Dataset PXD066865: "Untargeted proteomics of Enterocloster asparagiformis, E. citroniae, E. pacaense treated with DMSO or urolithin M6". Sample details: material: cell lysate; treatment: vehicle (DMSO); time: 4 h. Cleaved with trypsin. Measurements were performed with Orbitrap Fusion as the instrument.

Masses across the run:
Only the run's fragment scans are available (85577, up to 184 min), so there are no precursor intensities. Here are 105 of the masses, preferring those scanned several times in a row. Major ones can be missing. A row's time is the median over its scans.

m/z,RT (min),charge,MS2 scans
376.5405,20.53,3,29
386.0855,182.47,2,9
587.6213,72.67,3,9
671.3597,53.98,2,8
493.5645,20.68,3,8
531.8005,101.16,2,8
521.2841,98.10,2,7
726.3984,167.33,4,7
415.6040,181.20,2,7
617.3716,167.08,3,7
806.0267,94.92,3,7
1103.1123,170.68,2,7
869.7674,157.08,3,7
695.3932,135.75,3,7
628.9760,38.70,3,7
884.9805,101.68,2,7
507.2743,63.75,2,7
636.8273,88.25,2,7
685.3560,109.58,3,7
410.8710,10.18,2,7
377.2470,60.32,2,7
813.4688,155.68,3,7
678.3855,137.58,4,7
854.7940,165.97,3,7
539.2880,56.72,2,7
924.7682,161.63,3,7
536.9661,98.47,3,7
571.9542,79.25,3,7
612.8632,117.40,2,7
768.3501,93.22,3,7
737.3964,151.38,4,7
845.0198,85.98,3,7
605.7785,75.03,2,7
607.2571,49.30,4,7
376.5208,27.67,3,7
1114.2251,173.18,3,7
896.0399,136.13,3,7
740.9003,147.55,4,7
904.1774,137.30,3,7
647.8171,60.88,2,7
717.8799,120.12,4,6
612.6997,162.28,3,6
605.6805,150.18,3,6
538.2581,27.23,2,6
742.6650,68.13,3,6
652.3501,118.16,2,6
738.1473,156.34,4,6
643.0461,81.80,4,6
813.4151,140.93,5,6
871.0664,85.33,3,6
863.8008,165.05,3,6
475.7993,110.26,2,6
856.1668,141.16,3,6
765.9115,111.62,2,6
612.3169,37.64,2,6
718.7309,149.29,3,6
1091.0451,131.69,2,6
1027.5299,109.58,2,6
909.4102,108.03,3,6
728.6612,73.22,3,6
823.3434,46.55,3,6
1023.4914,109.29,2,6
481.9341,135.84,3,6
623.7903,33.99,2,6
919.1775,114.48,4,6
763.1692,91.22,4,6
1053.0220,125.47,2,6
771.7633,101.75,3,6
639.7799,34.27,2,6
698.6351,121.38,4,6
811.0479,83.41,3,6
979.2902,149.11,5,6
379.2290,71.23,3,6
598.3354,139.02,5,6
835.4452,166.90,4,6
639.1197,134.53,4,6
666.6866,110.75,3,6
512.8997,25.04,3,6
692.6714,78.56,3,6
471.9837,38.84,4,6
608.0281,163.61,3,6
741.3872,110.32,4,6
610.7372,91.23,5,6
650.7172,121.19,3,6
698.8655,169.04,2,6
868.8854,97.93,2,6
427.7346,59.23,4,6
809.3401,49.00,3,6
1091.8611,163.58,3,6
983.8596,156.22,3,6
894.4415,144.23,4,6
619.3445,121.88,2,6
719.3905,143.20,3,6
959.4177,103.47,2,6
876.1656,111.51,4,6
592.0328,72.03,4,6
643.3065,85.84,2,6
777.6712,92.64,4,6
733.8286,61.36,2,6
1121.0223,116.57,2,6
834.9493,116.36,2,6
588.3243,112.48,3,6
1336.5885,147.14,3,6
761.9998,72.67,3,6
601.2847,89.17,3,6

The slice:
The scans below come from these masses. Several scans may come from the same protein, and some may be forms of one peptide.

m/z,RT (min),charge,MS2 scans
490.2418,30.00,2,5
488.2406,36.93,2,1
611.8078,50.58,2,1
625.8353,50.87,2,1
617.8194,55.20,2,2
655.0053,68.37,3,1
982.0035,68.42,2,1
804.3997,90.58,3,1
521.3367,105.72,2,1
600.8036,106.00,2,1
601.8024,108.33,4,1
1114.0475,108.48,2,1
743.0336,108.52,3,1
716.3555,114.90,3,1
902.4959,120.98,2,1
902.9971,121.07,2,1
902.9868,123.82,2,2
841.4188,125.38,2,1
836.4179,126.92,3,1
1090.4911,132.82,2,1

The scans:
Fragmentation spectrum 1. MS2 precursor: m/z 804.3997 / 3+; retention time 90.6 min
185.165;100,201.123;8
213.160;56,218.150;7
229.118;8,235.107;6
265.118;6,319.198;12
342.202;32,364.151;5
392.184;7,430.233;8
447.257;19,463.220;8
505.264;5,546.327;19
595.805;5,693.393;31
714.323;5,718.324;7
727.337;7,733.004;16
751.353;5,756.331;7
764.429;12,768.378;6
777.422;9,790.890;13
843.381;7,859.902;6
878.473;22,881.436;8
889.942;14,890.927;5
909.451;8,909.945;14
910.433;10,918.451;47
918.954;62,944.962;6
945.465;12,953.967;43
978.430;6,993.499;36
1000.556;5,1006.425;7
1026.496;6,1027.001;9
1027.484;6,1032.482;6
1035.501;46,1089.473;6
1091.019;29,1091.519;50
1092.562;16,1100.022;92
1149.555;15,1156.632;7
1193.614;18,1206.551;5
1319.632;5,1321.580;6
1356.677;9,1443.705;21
Suggested sequence: IVEYAGPTHSYTVDNAFVQTAK (0.99)
Assignments:
a2: 185.165
y20²⁺: 1100.022
y17²⁺ isotope: 918.954
b2: 213.160
y20-NH3²⁺: 1091.519
y17²⁺: 918.451
y19²⁺: 1035.501
y18²⁺: 953.967
y9: 993.499
b3: 342.202
y6: 693.393
y20-H2O²⁺: 1091.019
y8: 878.473
y13: 1443.705
y4: 447.257
y5: 546.327
y11: 1193.614
y10: 1092.562
y21²⁺: 1149.555
y16²⁺: 889.942
y17-NH3²⁺: 909.945
y14²⁺: 790.890
y7: 764.429
y18-NH3²⁺: 945.465
y3: 319.198
y12: 1356.677
y19-H2O²⁺ isotope: 1027.001
internal-VEYA: 463.220
y4-NH3: 430.233
y17-H2O²⁺: 909.451
internal-VE: 229.118
y2-NH3: 201.123
y2: 218.150
internal-VEY: 392.184
y18-H2O²⁺: 944.962
y19-H2O²⁺: 1026.496
internal-YT: 265.118
b16²⁺: 859.902
internal-YA: 235.107
b4: 505.264
b12: 1319.632
internal-EYA: 364.151

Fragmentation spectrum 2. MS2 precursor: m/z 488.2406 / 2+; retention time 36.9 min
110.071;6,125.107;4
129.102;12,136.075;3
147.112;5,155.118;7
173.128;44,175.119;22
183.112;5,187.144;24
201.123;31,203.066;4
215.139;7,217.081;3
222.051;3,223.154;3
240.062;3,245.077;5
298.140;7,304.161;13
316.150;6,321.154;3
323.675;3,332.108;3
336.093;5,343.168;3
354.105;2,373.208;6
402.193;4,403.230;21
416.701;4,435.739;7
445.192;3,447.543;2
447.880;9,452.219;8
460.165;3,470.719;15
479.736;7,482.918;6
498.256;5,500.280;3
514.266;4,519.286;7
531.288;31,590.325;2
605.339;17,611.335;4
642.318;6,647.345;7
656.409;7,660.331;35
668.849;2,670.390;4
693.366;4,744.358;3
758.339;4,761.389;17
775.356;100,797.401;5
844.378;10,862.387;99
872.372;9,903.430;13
Suggested sequence: LSDEQVER (0.99)
Assignments:
y6: 775.356
y7: 862.387
a2: 173.128
y5: 660.331
b2: 201.123
y4: 531.288
y1: 175.119
y3: 403.230
y2: 304.161
y7-H2O: 844.378
b3-H2O: 298.140
b3: 316.150
y5-H2O: 642.318
internal-DE: 245.077
b2-H2O: 183.112
y4-NH3: 514.266
internal-SD: 203.066
b4: 445.192
internal-SDE: 332.108
internal-SDEQ: 460.165
internal-DE-CO: 217.081

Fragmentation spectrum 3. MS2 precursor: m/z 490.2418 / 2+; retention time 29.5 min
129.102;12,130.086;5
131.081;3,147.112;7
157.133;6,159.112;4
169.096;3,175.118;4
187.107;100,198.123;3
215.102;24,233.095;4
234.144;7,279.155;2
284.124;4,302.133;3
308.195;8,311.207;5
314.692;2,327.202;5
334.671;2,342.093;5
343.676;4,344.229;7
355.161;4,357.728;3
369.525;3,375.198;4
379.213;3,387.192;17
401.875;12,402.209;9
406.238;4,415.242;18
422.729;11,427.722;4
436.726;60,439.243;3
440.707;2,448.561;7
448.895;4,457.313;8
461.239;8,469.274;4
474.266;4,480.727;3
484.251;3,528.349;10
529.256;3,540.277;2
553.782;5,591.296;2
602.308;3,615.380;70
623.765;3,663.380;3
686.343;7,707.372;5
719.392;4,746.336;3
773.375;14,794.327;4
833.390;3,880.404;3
Suggested sequence: VC[+58.0055]KELDSK (0.90)
Assignments:
y1-H2O: 129.102
y2: 234.144
y1: 147.112
y1-NH3: 130.086
a2: 233.095
y6: 719.392
y7: 880.404
b6: 746.336
y7²⁺: 440.707
y5: 591.296

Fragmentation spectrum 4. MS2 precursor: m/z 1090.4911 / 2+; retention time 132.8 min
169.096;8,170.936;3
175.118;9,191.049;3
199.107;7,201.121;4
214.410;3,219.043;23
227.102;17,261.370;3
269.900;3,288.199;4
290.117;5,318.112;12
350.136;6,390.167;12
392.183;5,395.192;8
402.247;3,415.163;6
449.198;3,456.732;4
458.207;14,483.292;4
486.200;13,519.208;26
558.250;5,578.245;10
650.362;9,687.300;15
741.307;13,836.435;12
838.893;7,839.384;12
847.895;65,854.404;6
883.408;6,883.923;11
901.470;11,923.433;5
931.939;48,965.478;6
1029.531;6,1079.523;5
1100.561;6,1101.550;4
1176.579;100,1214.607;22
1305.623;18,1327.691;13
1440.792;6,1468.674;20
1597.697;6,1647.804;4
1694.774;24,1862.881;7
Suggested sequence: C[+58.0055]GVPAPEYEPNEWTNFIR (0.90)
Assignments:
y9: 1176.579
y13²⁺: 847.895
y15²⁺: 931.939
internal-PEYE: 519.208
y13: 1694.774
b2: 219.043
y11: 1468.674
y10: 1305.623
internal-PE: 227.102
internal-PAPEYE: 687.300
a5: 458.207
b5: 486.200
y13-NH3²⁺: 839.384
b3: 318.112
internal-PEY: 390.167
y6: 836.435
y5: 650.362
y1: 175.118
internal-PAPE: 395.192
internal-PA: 169.096
internal-PE-CO: 199.107
y15: 1862.881
y13-H2O²⁺: 838.893
y14²⁺: 883.408
b4: 415.163
y7: 965.478
y12: 1597.697
internal-PAPEY: 558.250
a3: 290.117
y8: 1079.523
y15-NH3²⁺: 923.433
y2: 288.199
a2: 191.049

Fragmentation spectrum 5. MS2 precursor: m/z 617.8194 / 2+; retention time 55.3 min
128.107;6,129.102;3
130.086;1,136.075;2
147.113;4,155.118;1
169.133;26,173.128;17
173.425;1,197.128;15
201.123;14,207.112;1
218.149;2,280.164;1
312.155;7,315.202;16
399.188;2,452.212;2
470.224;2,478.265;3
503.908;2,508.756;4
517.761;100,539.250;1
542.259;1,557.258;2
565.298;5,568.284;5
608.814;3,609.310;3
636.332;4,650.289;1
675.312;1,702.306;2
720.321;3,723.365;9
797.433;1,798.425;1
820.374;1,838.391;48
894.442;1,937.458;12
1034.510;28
Suggested sequence: VTPVDSASYPAK (0.99)
Assignments:
y10²⁺: 517.761
y8: 838.391
y10: 1034.510
internal-PV-CO: 169.133
a2: 173.128
y3: 315.202
internal-PV: 197.128
b2: 201.123
y9: 937.458
y7: 723.365
internal-PVD: 312.155
y11²⁺: 568.284
y5: 565.298
y10-H2O²⁺: 508.756
y6: 636.332
y1: 147.113
y4: 478.265
y1-H2O: 129.102
parent-NH3²⁺: 609.310
parent-H2O²⁺: 608.814
Imm-Y: 136.075
internal-PVDS: 399.188
y2: 218.149
internal-PVDSAS: 557.258
internal-PVDSA: 470.224
b3-H2O: 280.164
y8-H2O: 820.374
y1-NH3: 130.086

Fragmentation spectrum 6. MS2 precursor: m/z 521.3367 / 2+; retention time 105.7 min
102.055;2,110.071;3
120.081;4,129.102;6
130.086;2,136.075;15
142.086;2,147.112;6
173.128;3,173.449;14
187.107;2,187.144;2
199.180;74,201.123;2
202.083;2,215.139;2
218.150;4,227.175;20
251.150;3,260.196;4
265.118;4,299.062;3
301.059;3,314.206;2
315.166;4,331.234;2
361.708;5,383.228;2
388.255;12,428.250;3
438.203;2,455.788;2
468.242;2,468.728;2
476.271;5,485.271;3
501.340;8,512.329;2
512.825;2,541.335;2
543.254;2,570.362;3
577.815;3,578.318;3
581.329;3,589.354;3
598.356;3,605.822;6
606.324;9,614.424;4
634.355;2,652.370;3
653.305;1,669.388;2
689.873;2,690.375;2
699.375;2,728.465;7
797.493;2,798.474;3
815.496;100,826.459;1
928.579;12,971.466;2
Suggested sequence: IISNLLGLAK (0.99)
Assignments:
y8: 815.496
a2: 199.180
b2: 227.175
y4: 388.255
y9: 928.579
y5: 501.340
y7: 728.465
y1-H2O: 129.102
y1: 147.112
y6: 614.424
internal-ISN: 315.166
y2: 218.150
y8-NH3: 798.474
b4: 428.250
y1-NH3: 130.086
y2-NH3: 201.123
parent-NH3²⁺: 512.825
y3: 331.234
parent-H2O²⁺: 512.329
y8-H2O: 797.493
internal-SN: 202.083
b5: 541.335
y9-H2O²⁺: 455.788
b3: 314.206

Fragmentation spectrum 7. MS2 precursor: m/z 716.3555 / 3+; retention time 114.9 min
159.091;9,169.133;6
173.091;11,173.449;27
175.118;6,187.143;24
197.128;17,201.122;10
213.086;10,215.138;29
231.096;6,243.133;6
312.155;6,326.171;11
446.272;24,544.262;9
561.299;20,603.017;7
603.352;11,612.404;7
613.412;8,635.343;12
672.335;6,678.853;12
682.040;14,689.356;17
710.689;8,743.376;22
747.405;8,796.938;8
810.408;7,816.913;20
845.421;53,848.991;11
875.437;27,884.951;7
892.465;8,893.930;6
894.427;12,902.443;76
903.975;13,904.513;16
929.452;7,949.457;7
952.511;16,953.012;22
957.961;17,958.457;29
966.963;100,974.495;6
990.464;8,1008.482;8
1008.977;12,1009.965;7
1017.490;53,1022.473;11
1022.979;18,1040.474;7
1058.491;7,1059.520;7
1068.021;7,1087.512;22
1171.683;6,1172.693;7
Suggested sequence: LTENGFERLPDWQDALSR (0.99)
Assignments:
y16²⁺: 966.963
y15²⁺: 902.443
y17²⁺: 1017.490
y14²⁺: 845.421
b2: 215.138
y16-NH3²⁺: 958.457
y7: 875.437
y4: 446.272
a2: 187.143
y12²⁺: 743.376
y9: 1087.512
y13²⁺: 816.913
y5: 561.299
y16-H2O²⁺: 957.961
y6: 689.356
b2-H2O: 197.128
y17-NH3²⁺: 1008.977
y11²⁺: 678.853
y15-NH3²⁺ isotope: 894.427
b3-H2O: 326.171
internal-LS: 201.122
internal-PD: 213.086
y9²⁺: 544.262
Imm-W: 159.091
y8: 990.464
y17-H2O²⁺: 1008.482
b8-H2O: 929.452
y1: 175.118
y15-NH3²⁺: 893.930
y6-NH3: 672.335
internal-TE: 231.096

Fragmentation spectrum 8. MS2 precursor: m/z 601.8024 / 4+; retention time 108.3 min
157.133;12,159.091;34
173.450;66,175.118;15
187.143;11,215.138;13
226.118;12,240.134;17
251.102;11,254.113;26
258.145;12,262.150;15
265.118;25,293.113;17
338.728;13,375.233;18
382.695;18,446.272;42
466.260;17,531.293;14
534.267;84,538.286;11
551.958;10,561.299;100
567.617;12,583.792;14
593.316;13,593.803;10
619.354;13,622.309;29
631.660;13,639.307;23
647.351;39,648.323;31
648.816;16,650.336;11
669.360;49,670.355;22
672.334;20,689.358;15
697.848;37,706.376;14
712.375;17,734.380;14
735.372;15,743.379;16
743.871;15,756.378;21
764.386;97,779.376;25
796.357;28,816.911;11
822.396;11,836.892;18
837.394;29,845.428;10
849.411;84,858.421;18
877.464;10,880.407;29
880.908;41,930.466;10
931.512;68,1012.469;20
Compared with scan 7, the neutral mass is about 257.14 Da heavier. Recurring here: scan 7's y1, y4, y5, y6, y12²⁺, y13²⁺ and y14²⁺.
Suggested sequence: EKLTENGFERLPDWQDALSR (0.99)
Assignments:
y5: 561.299
b14-H2O²⁺: 849.411
y4: 446.272
Imm-W: 159.091
b13-H2O²⁺: 756.378
y6-NH3: 672.334
b14²⁺: 858.421
y3: 375.233
b2-H2O: 240.134
y12²⁺: 743.379
y6: 689.358
y2: 262.150
y1: 175.118
y12-H2O²⁺: 734.380
b2: 258.145
b11-H2O²⁺: 650.336
y13²⁺: 816.911
b10-H2O²⁺: 593.803
y14²⁺: 845.428

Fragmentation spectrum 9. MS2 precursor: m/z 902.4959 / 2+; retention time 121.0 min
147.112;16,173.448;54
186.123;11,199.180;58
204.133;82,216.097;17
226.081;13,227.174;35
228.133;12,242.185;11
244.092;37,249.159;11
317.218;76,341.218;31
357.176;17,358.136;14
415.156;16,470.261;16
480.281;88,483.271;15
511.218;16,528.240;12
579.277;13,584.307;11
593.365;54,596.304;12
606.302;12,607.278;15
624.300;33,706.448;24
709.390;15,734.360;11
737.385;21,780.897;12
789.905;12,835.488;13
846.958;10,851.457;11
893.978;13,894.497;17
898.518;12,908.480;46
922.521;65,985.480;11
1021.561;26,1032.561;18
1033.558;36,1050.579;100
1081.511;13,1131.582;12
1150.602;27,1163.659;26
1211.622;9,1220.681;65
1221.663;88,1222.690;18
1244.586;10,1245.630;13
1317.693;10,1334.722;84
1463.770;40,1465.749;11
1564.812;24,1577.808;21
Suggested sequence: ILNENGIQSEILYLGK (0.99)
Assignments:
y9: 1050.579
y4: 480.281
y12: 1334.722
y2: 204.133
y3: 317.218
y8: 922.521
y11: 1220.681
a2: 199.180
y5: 593.365
y13: 1463.770
internal-NE: 244.092
y9-NH3: 1033.558
b2: 227.174
b6-NH3: 624.300
b3: 341.218
y10: 1163.659
y6: 706.448
b7-NH3: 737.385
y14: 1577.808
y9-H2O: 1032.561
internal-LNE: 357.176
internal-QS: 216.097
y1: 147.112
internal-NENG: 415.156
b4: 470.261
internal-NEN: 358.136
y7: 835.488
parent-NH3²⁺: 893.978
internal-NE-H2O: 226.081
b10-NH3: 1081.511
internal-LN: 228.133
y14-NH3²⁺: 780.897
y2-H2O: 186.123
b5: 584.307
y12-NH3: 1317.693
b11: 1211.622

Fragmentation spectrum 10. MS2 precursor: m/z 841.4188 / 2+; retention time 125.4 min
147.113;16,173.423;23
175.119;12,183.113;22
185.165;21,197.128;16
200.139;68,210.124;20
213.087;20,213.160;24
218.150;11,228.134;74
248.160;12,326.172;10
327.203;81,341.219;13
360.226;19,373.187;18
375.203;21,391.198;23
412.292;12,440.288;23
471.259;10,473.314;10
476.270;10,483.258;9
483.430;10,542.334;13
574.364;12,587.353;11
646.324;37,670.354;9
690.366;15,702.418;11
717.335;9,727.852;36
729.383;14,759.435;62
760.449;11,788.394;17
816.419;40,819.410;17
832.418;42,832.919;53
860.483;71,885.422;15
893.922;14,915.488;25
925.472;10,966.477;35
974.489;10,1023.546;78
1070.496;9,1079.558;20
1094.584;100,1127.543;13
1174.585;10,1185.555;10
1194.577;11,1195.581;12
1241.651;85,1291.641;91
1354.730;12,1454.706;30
Suggested sequence: QVYPDLFEDVDITK (0.99)
Assignments:
y11: 1291.641
b2: 228.134
a2: 200.139
parent-H2O²⁺ isotope: 832.919
parent-H2O²⁺: 832.418
y11²⁺: 646.324
y12²⁺: 727.852
y8: 966.477
y12: 1454.706
b3: 391.198
b2-H2O: 210.124
y9: 1079.558
b3-H2O: 373.187
y7: 819.410
y1: 147.113
y6: 690.366
y2: 248.160
y10 isotope: 1195.581
y10: 1194.577
internal-PDL: 326.172
y4: 476.270
Likely co-fragmented peptide: VLNLFAYTGGATLAAAK (2+, m/z 840.97): b2 213.160, y2 218.150, b3 327.203, y4 360.226, b4 440.288, b5 587.353, y8 702.418, y9 759.435, y10 860.483, y11 1023.546, y12 1094.584, y13 1241.651, y14 1354.730

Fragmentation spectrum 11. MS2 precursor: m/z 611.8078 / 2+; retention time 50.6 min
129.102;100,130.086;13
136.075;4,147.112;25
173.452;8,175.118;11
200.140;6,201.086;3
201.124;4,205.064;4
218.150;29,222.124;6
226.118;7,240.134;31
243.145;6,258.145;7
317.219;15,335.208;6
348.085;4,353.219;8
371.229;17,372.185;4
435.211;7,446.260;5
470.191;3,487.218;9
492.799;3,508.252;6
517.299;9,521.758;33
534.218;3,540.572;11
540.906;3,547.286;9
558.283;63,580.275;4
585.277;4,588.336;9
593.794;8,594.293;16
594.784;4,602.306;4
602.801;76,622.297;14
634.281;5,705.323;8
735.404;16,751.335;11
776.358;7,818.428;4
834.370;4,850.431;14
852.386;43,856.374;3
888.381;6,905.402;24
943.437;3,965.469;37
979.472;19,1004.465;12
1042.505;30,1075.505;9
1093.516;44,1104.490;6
Suggested sequence: EKLTENGFER (0.98)
Assignments:
parent-H2O²⁺: 602.801
y7: 852.386
y8: 965.469
b2-H2O: 240.134
b3: 371.229
y5: 622.297
y6: 751.335
y1: 175.118
y9²⁺: 547.286
b3-H2O: 353.219
b2: 258.145
y4: 508.252
y7-H2O: 834.370
Likely co-fragmented peptide: KNEDFAAEVAK (2+, m/z 611.31): y1 147.112, y2 218.150, b2 243.145, y3 317.219, b3 372.185, y4 446.260, b4 487.218, y5 517.299, y6 588.336, b5 634.281, b6 705.323, y7 735.404, b7 776.358, y8 850.431, b8 905.402, y9 979.472, b9 1004.465, b10 1075.505, y10 1093.516

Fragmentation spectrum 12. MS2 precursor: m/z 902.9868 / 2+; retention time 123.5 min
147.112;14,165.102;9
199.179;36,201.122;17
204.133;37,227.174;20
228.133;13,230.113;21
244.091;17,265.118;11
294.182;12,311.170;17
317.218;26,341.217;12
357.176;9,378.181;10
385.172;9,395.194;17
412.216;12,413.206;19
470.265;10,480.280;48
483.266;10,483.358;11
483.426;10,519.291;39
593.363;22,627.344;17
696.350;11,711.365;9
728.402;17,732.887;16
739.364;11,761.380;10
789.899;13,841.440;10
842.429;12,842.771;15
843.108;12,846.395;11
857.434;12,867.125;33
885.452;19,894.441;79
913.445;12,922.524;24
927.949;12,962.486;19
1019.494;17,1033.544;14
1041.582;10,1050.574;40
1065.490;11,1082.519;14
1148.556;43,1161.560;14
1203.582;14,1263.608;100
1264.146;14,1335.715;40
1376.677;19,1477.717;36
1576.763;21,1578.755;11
Against scan 9, the neutral mass is about 0.98 Da heavier. Shared peaks include that scan's b4, y1, y2, y3, y4, y5, y8 and y9. Shifted by that mass: that scan's y12 to 1335.715.
Suggested sequence: ILNEN[Deamidated]GIQSEILYLGK (0.98)
Assignments:
y4: 480.280
y9: 1050.574
y12: 1335.715
y2: 204.133
a2: 199.179
y3: 317.218
y8: 922.524
y5: 593.363
b2: 227.174
y13²⁺: 732.887
y9-NH3: 1033.544
y1: 147.112
y14²⁺: 789.899
b3: 341.217
b4: 470.265
internal-LNE: 357.176

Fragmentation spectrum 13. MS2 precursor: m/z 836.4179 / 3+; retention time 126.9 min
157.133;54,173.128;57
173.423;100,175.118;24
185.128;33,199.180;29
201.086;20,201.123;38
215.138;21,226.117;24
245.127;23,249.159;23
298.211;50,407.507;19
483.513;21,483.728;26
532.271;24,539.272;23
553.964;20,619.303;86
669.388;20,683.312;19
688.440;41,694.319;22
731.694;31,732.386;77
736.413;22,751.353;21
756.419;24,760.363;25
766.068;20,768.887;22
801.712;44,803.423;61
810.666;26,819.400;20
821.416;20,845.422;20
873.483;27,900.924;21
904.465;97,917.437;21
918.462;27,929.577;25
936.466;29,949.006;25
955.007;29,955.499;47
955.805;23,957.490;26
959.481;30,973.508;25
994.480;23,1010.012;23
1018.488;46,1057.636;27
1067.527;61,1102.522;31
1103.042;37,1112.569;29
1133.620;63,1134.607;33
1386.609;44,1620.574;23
Suggested sequence: ALLINGSPNQLGC[+58.0055]TYTALSEVER (0.90)
Assignments:
y8: 904.465
y5: 619.303
y6: 732.386
y7: 803.423
y9: 1067.527
a2: 157.133
b3: 298.211
y12: 1386.609
b2: 185.128
y1: 175.118
y4: 532.271
b7: 669.388

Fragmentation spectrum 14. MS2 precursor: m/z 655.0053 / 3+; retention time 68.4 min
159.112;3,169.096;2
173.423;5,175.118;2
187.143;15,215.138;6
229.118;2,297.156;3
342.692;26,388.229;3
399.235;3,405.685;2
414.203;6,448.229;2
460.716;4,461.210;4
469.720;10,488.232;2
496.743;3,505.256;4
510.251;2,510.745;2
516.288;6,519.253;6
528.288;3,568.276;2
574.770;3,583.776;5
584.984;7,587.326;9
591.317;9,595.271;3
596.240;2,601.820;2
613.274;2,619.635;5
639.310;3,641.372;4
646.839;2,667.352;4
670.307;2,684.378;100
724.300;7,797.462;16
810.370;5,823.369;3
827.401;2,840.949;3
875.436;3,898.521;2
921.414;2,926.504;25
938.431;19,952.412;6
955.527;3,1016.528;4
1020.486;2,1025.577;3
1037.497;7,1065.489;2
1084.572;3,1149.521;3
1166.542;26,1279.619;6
Suggested sequence: TITDHAGNQVEIPAQVNR (0.99)
Assignments:
y6: 684.378
y6²⁺: 342.692
b11: 1166.542
y8: 926.504
b9: 938.431
y7: 797.462
a2: 187.143
b9²⁺: 469.720
y5: 587.326
b10: 1037.497
b2: 215.138
y4: 516.288
b12: 1279.619
b10²⁺: 519.253
b11²⁺: 583.776
b8: 810.370
b9-H2O²⁺: 460.716
y6-NH3: 667.352
b9-NH3²⁺: 461.210
y7²⁺: 399.235
y3: 388.229
b11-H2O²⁺: 574.770
internal-PAQ: 297.156
b6: 639.310
b11-NH3: 1149.521
y9: 1025.577
b10-H2O²⁺: 510.251
internal-PA: 169.096
b10-NH3²⁺: 510.745
internal-VE: 229.118
y1: 175.118
b5: 568.276
b9-NH3: 921.414
b8²⁺: 405.685

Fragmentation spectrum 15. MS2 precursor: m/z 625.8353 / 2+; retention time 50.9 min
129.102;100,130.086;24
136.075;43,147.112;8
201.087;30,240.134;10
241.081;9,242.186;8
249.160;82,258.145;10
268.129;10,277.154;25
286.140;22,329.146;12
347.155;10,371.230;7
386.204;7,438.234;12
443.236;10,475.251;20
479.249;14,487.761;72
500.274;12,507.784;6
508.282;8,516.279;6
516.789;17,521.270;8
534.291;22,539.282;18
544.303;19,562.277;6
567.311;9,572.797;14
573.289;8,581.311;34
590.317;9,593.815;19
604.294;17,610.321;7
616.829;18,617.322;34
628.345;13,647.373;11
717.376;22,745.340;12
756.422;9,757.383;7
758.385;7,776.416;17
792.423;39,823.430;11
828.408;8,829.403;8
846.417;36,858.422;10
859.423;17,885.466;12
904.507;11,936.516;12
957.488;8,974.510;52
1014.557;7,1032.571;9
Suggested sequence: YLKELEKQEA (0.99)
Assignments:
a2: 249.160
y8²⁺: 487.761
y8: 974.510
Imm-Y: 136.075
y7: 846.417
parent-NH3²⁺: 617.322
b9²⁺: 581.311
y2-H2O: 201.087
b2: 277.154
y6: 717.376
b4: 534.291
y4: 475.251
y9²⁺: 544.303
parent-H2O²⁺: 616.829
b6: 776.416
y5: 604.294
b8²⁺: 516.789
y8-NH3²⁺: 479.249
b9-NH3²⁺: 572.797
internal-KELE: 500.274
y3-H2O: 329.146
b5: 647.373
b7: 904.507
y3: 347.155
internal-KE: 258.145
internal-KE-H2O: 240.134
b8: 1032.571
y8-NH3: 957.488
internal-LK: 242.186
y7-H2O: 828.408
internal-EKQ: 386.204
b8-H2O: 1014.557
internal-LKE: 371.230
b8-H2O²⁺: 507.784
b4-H2O: 516.279

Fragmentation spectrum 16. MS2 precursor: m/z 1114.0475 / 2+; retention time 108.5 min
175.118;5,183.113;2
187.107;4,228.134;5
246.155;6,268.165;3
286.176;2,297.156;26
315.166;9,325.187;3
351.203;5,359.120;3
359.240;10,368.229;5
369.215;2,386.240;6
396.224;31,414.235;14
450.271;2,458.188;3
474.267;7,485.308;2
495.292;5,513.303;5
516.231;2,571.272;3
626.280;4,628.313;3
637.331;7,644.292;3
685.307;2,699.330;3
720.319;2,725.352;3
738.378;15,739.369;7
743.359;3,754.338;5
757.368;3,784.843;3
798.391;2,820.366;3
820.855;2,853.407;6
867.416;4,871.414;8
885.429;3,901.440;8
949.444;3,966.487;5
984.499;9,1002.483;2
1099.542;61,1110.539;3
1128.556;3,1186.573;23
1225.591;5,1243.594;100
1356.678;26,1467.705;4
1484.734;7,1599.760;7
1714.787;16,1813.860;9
Suggested sequence: GAVSVVDDQIGSPTYTYDLAR (0.99)
Assignments:
y11: 1243.594
y9: 1099.542
b5-H2O: 396.224
y12: 1356.678
b4-H2O: 297.156
y10: 1186.573
y15: 1714.787
y6: 738.378
b5: 414.235
y3: 359.240
b4: 315.166
b10: 984.499
y16: 1813.860
b9: 871.414
y7: 901.440
y5: 637.331
y14: 1599.760
y4: 474.267
y13: 1484.734
b9-H2O: 853.407
a5: 386.240
y2: 246.155
b6: 513.303
b3: 228.134
b6-H2O: 495.292
b10-H2O: 966.487
y1: 175.118
internal-PTYTY: 626.280
internal-VS: 187.107
y13-NH3: 1467.705
internal-VDDQ: 458.188
b8: 743.359
internal-VSV-H2O: 268.165
b12: 1128.556
internal-DDQ: 359.120
b8-H2O: 725.352
b12-H2O: 1110.539
y8: 1002.483
a6: 485.308
internal-VSV: 286.176

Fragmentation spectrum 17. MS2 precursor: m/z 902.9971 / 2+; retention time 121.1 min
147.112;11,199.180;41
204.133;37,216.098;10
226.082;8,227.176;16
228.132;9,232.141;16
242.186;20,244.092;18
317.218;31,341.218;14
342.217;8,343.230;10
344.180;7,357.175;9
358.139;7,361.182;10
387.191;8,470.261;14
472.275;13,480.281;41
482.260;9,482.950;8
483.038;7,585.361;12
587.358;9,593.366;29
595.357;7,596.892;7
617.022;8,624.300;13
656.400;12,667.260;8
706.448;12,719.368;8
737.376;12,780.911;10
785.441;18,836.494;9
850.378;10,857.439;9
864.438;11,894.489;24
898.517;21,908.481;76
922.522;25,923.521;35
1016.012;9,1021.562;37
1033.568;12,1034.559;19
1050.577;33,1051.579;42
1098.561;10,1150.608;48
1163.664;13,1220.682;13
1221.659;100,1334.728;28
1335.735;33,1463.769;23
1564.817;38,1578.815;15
Suggested sequence: ILNENGIQSEILYLGK isolated at M+1 (0.99)
Assignments:
y9 isotope: 1051.579
y4: 480.281
a2: 199.180
y2: 204.133
y8 isotope: 923.521
y12 isotope: 1335.735
y9: 1050.577
y3: 317.218
y5: 593.366
y12: 1334.728
y8: 922.522
y13: 1463.769
b2: 227.176
b4: 470.261
b3: 341.218
b6-NH3: 624.300
y11: 1220.682
y10: 1163.664
b7-NH3: 737.376
y6: 706.448
y1: 147.112
internal-LNE: 357.175

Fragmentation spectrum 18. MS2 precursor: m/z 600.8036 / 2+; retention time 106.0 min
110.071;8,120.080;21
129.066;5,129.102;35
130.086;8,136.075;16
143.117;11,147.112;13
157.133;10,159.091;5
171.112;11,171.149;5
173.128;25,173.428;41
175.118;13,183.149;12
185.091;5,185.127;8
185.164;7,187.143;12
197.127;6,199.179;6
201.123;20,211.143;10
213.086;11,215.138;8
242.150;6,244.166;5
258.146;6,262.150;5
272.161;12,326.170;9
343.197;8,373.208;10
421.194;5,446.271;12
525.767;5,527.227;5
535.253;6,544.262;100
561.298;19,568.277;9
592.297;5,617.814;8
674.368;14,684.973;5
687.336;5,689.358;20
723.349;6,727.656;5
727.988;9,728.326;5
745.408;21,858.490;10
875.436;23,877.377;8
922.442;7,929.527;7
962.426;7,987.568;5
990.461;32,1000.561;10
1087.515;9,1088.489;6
Relative to scan 7, the neutral mass is about 946.45 Da lighter. Recurring here: that scan's y1, y4, y5, y6, y7, y8, y9 and y9²⁺.
Suggested sequence: LPDWQDALSR (0.99)
Assignments:
y9²⁺: 544.262
y8: 990.461
y7: 875.436
y6: 689.358
y5: 561.298
y1: 175.118
internal-ALS: 272.161
a2: 183.149
y4: 446.271
b2: 211.143
y9: 1087.515
b3: 326.170
y9-H2O²⁺: 535.253
internal-PDWQ: 527.227
y2: 262.150
Imm-W: 159.091

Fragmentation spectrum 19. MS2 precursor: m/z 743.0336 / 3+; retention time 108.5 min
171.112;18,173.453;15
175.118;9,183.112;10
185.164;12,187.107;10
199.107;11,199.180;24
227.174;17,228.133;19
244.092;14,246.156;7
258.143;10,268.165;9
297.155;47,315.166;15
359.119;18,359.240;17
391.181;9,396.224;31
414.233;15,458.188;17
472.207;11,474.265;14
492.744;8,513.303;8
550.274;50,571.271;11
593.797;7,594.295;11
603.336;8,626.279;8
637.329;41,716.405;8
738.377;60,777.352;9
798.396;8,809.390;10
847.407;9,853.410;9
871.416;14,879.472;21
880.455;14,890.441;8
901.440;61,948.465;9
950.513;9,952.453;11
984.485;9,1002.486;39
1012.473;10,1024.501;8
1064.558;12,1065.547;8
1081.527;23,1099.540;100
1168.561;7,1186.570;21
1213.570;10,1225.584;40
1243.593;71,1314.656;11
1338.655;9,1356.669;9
Same neutral mass as scan 16, at another charge and at about the same time. Shared peaks include scan 16's y5, y6, y7, y8, y9, y10, y11 and y12.
Suggested sequence: GAVSVVDDQIGSPTYTYDLAR (0.99)
Assignments:
y9: 1099.540
y11: 1243.593
y7: 901.440
y6: 738.377
y9²⁺: 550.274
b4-H2O: 297.155
y5: 637.329
y8: 1002.486
b5-H2O: 396.224
y9-H2O: 1081.527
y10: 1186.570
b3: 228.133
internal-DDQ: 359.119
internal-AV: 171.112
internal-VDDQ: 458.188
y3: 359.240
b5: 414.233
b4: 315.166
y4: 474.265
b9: 871.416
internal-DQ: 244.092
internal-PT: 199.107
internal-VS: 187.107
internal-AVS: 258.143
b9-H2O: 853.410
y12: 1356.669
y1: 175.118
y12-H2O: 1338.655
b6: 513.303
b11-NH3: 1024.501
internal-PTYTY: 626.279
y8-H2O²⁺: 492.744
y10-H2O: 1168.561
y2: 246.156

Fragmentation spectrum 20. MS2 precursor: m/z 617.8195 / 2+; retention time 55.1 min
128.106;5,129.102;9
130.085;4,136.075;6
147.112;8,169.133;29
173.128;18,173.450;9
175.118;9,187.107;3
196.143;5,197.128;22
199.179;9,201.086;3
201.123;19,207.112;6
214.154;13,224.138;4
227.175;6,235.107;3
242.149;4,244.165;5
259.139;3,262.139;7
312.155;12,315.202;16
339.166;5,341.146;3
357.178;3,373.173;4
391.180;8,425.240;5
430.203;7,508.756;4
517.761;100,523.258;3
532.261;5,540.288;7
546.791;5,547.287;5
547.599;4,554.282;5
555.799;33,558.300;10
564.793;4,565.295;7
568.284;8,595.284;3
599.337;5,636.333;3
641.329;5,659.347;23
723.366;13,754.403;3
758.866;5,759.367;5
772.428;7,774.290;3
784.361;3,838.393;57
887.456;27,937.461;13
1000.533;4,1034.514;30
Same precursor as scan 5 and at about the same time. Recurring here: that scan's y5, y6, y7, y8, y9, y10, y10²⁺ and y11²⁺.
Suggested sequence: VTPVDSASYPAK (0.99)
Assignments:
y10²⁺: 517.761
y8: 838.393
y10: 1034.514
internal-PV-CO: 169.133
internal-PV: 197.128
b2: 201.123
a2: 173.128
y3: 315.202
y7: 723.366
y9: 937.461
internal-PVD: 312.155
y1-H2O: 129.102
y11²⁺: 568.284
y1: 147.112
y5: 565.295
Imm-Y: 136.075
y5-H2O: 547.287
internal-VDSA: 373.173
y1-NH3: 130.085
y10-H2O²⁺: 508.756
y6: 636.333

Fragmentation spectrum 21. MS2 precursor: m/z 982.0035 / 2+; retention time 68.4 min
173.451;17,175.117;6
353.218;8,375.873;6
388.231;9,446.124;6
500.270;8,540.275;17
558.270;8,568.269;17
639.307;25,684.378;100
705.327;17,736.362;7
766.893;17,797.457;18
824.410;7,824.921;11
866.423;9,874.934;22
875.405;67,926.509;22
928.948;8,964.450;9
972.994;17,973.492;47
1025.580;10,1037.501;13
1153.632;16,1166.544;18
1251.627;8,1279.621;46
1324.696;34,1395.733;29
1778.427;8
Same neutral mass as scan 14, in a different charge state and at about the same time. The peaks in common include scan 14's b11, b12, y1, y3, y6, y7, y8 and y9.
Suggested sequence: TITDHAGNQVEIPAQVNR (0.99)
Assignments:
y6: 684.378
parent-NH3²⁺: 973.492
b12: 1279.621
y12: 1324.696
y13: 1395.733
b6: 639.307
y16²⁺: 874.934
y8: 926.509
y7: 797.457
b11: 1166.544
y14²⁺: 766.893
b5: 568.269
parent-H2O²⁺: 972.994
a5: 540.275
y10: 1153.632
b10: 1037.501
y9: 1025.580
y3: 388.231
y16-NH3²⁺: 866.423
a12: 1251.627
y15²⁺: 824.410
y1: 175.117

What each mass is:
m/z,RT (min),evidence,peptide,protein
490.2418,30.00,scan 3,VC[+58.0055]KELDSK,rfbD
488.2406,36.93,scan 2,LSDEQVER,ABC transporter substrate-binding protein (A0A3E2VSL4)
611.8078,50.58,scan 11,EKLTENGFER,rfbD
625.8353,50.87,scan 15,YLKELEKQEA,rfbD
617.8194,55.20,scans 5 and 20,VTPVDSASYPAK,rfbD
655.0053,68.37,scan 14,TITDHAGNQVEIPAQVNR,ABC transporter substrate-binding protein (A0A3E2VSL4)
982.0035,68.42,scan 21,TITDHAGNQVEIPAQVNR,ABC transporter substrate-binding protein (A0A3E2VSL4)
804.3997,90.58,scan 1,IVEYAGPTHSYTVDNAFVQTAK,DUF402 domain-containing protein (A0ABV2G4C2)
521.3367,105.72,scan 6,IISNLLGLAK,DUF402 domain-containing protein (A0ABV2G4C2)
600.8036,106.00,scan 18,LPDWQDALSR,rfbD
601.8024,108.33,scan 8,EKLTENGFERLPDWQDALSR,rfbD
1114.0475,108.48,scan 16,GAVSVVDDQIGSPTYTYDLAR,rfbD
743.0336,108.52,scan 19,GAVSVVDDQIGSPTYTYDLAR,rfbD
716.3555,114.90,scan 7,LTENGFERLPDWQDALSR,rfbD
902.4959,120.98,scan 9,ILNENGIQSEILYLGK,Flavin reductase (C0D3D8)
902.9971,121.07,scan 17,ILNENGIQSEILYLGK isolated at M+1,Flavin reductase (C0D3D8)
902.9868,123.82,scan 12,ILNEN[Deamidated]GIQSEILYLGK,Flavin reductase (C0D3D8)
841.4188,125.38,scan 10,QVYPDLFEDVDITK,ABC transporter substrate-binding protein (A0A3E2VSL4)
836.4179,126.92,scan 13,ALLINGSPNQLGC[+58.0055]TYTALSEVER,Flavin reductase (C0D3D8)
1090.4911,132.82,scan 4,C[+58.0055]GVPAPEYEPNEWTNFIR,Flavin reductase (C0D3D8)

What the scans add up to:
- Scans 1 and 6: 2 peptides of DUF402 domain-containing protein (ABID13_004798, A0ABV2G4C2, Enterocloster citroniae). These scans cover residues 41-62 and 155-164 of its 172 residues.
- Scans 2, 10, 14 and 21: 3 peptides of ABC transporter substrate-binding protein (ABID13_002049, A0A3E2VSL4, Enterocloster citroniae). These scans cover residues 48-65, 339-352 and 366-373 of its 387 residues.
- Scans 3, 5, 7, 8, 11, 15, 16, 18, 19 and 20: 8 peptides of dTDP-4-dehydrorhamnose reductase (rfbD, C0CU75, [Clostridium] asparagiforme). These scans cover residues 91-98, 174-194, 236-247 and 259-288 of its 288 residues.
- Scans 4, 9, 12, 13 and 17: 3 peptides of Flavin reductase (CLOSTASPAR_03779, C0D3D8, [Clostridium] asparagiforme). These scans cover residues 3-41 and 189-206 of its 206 residues.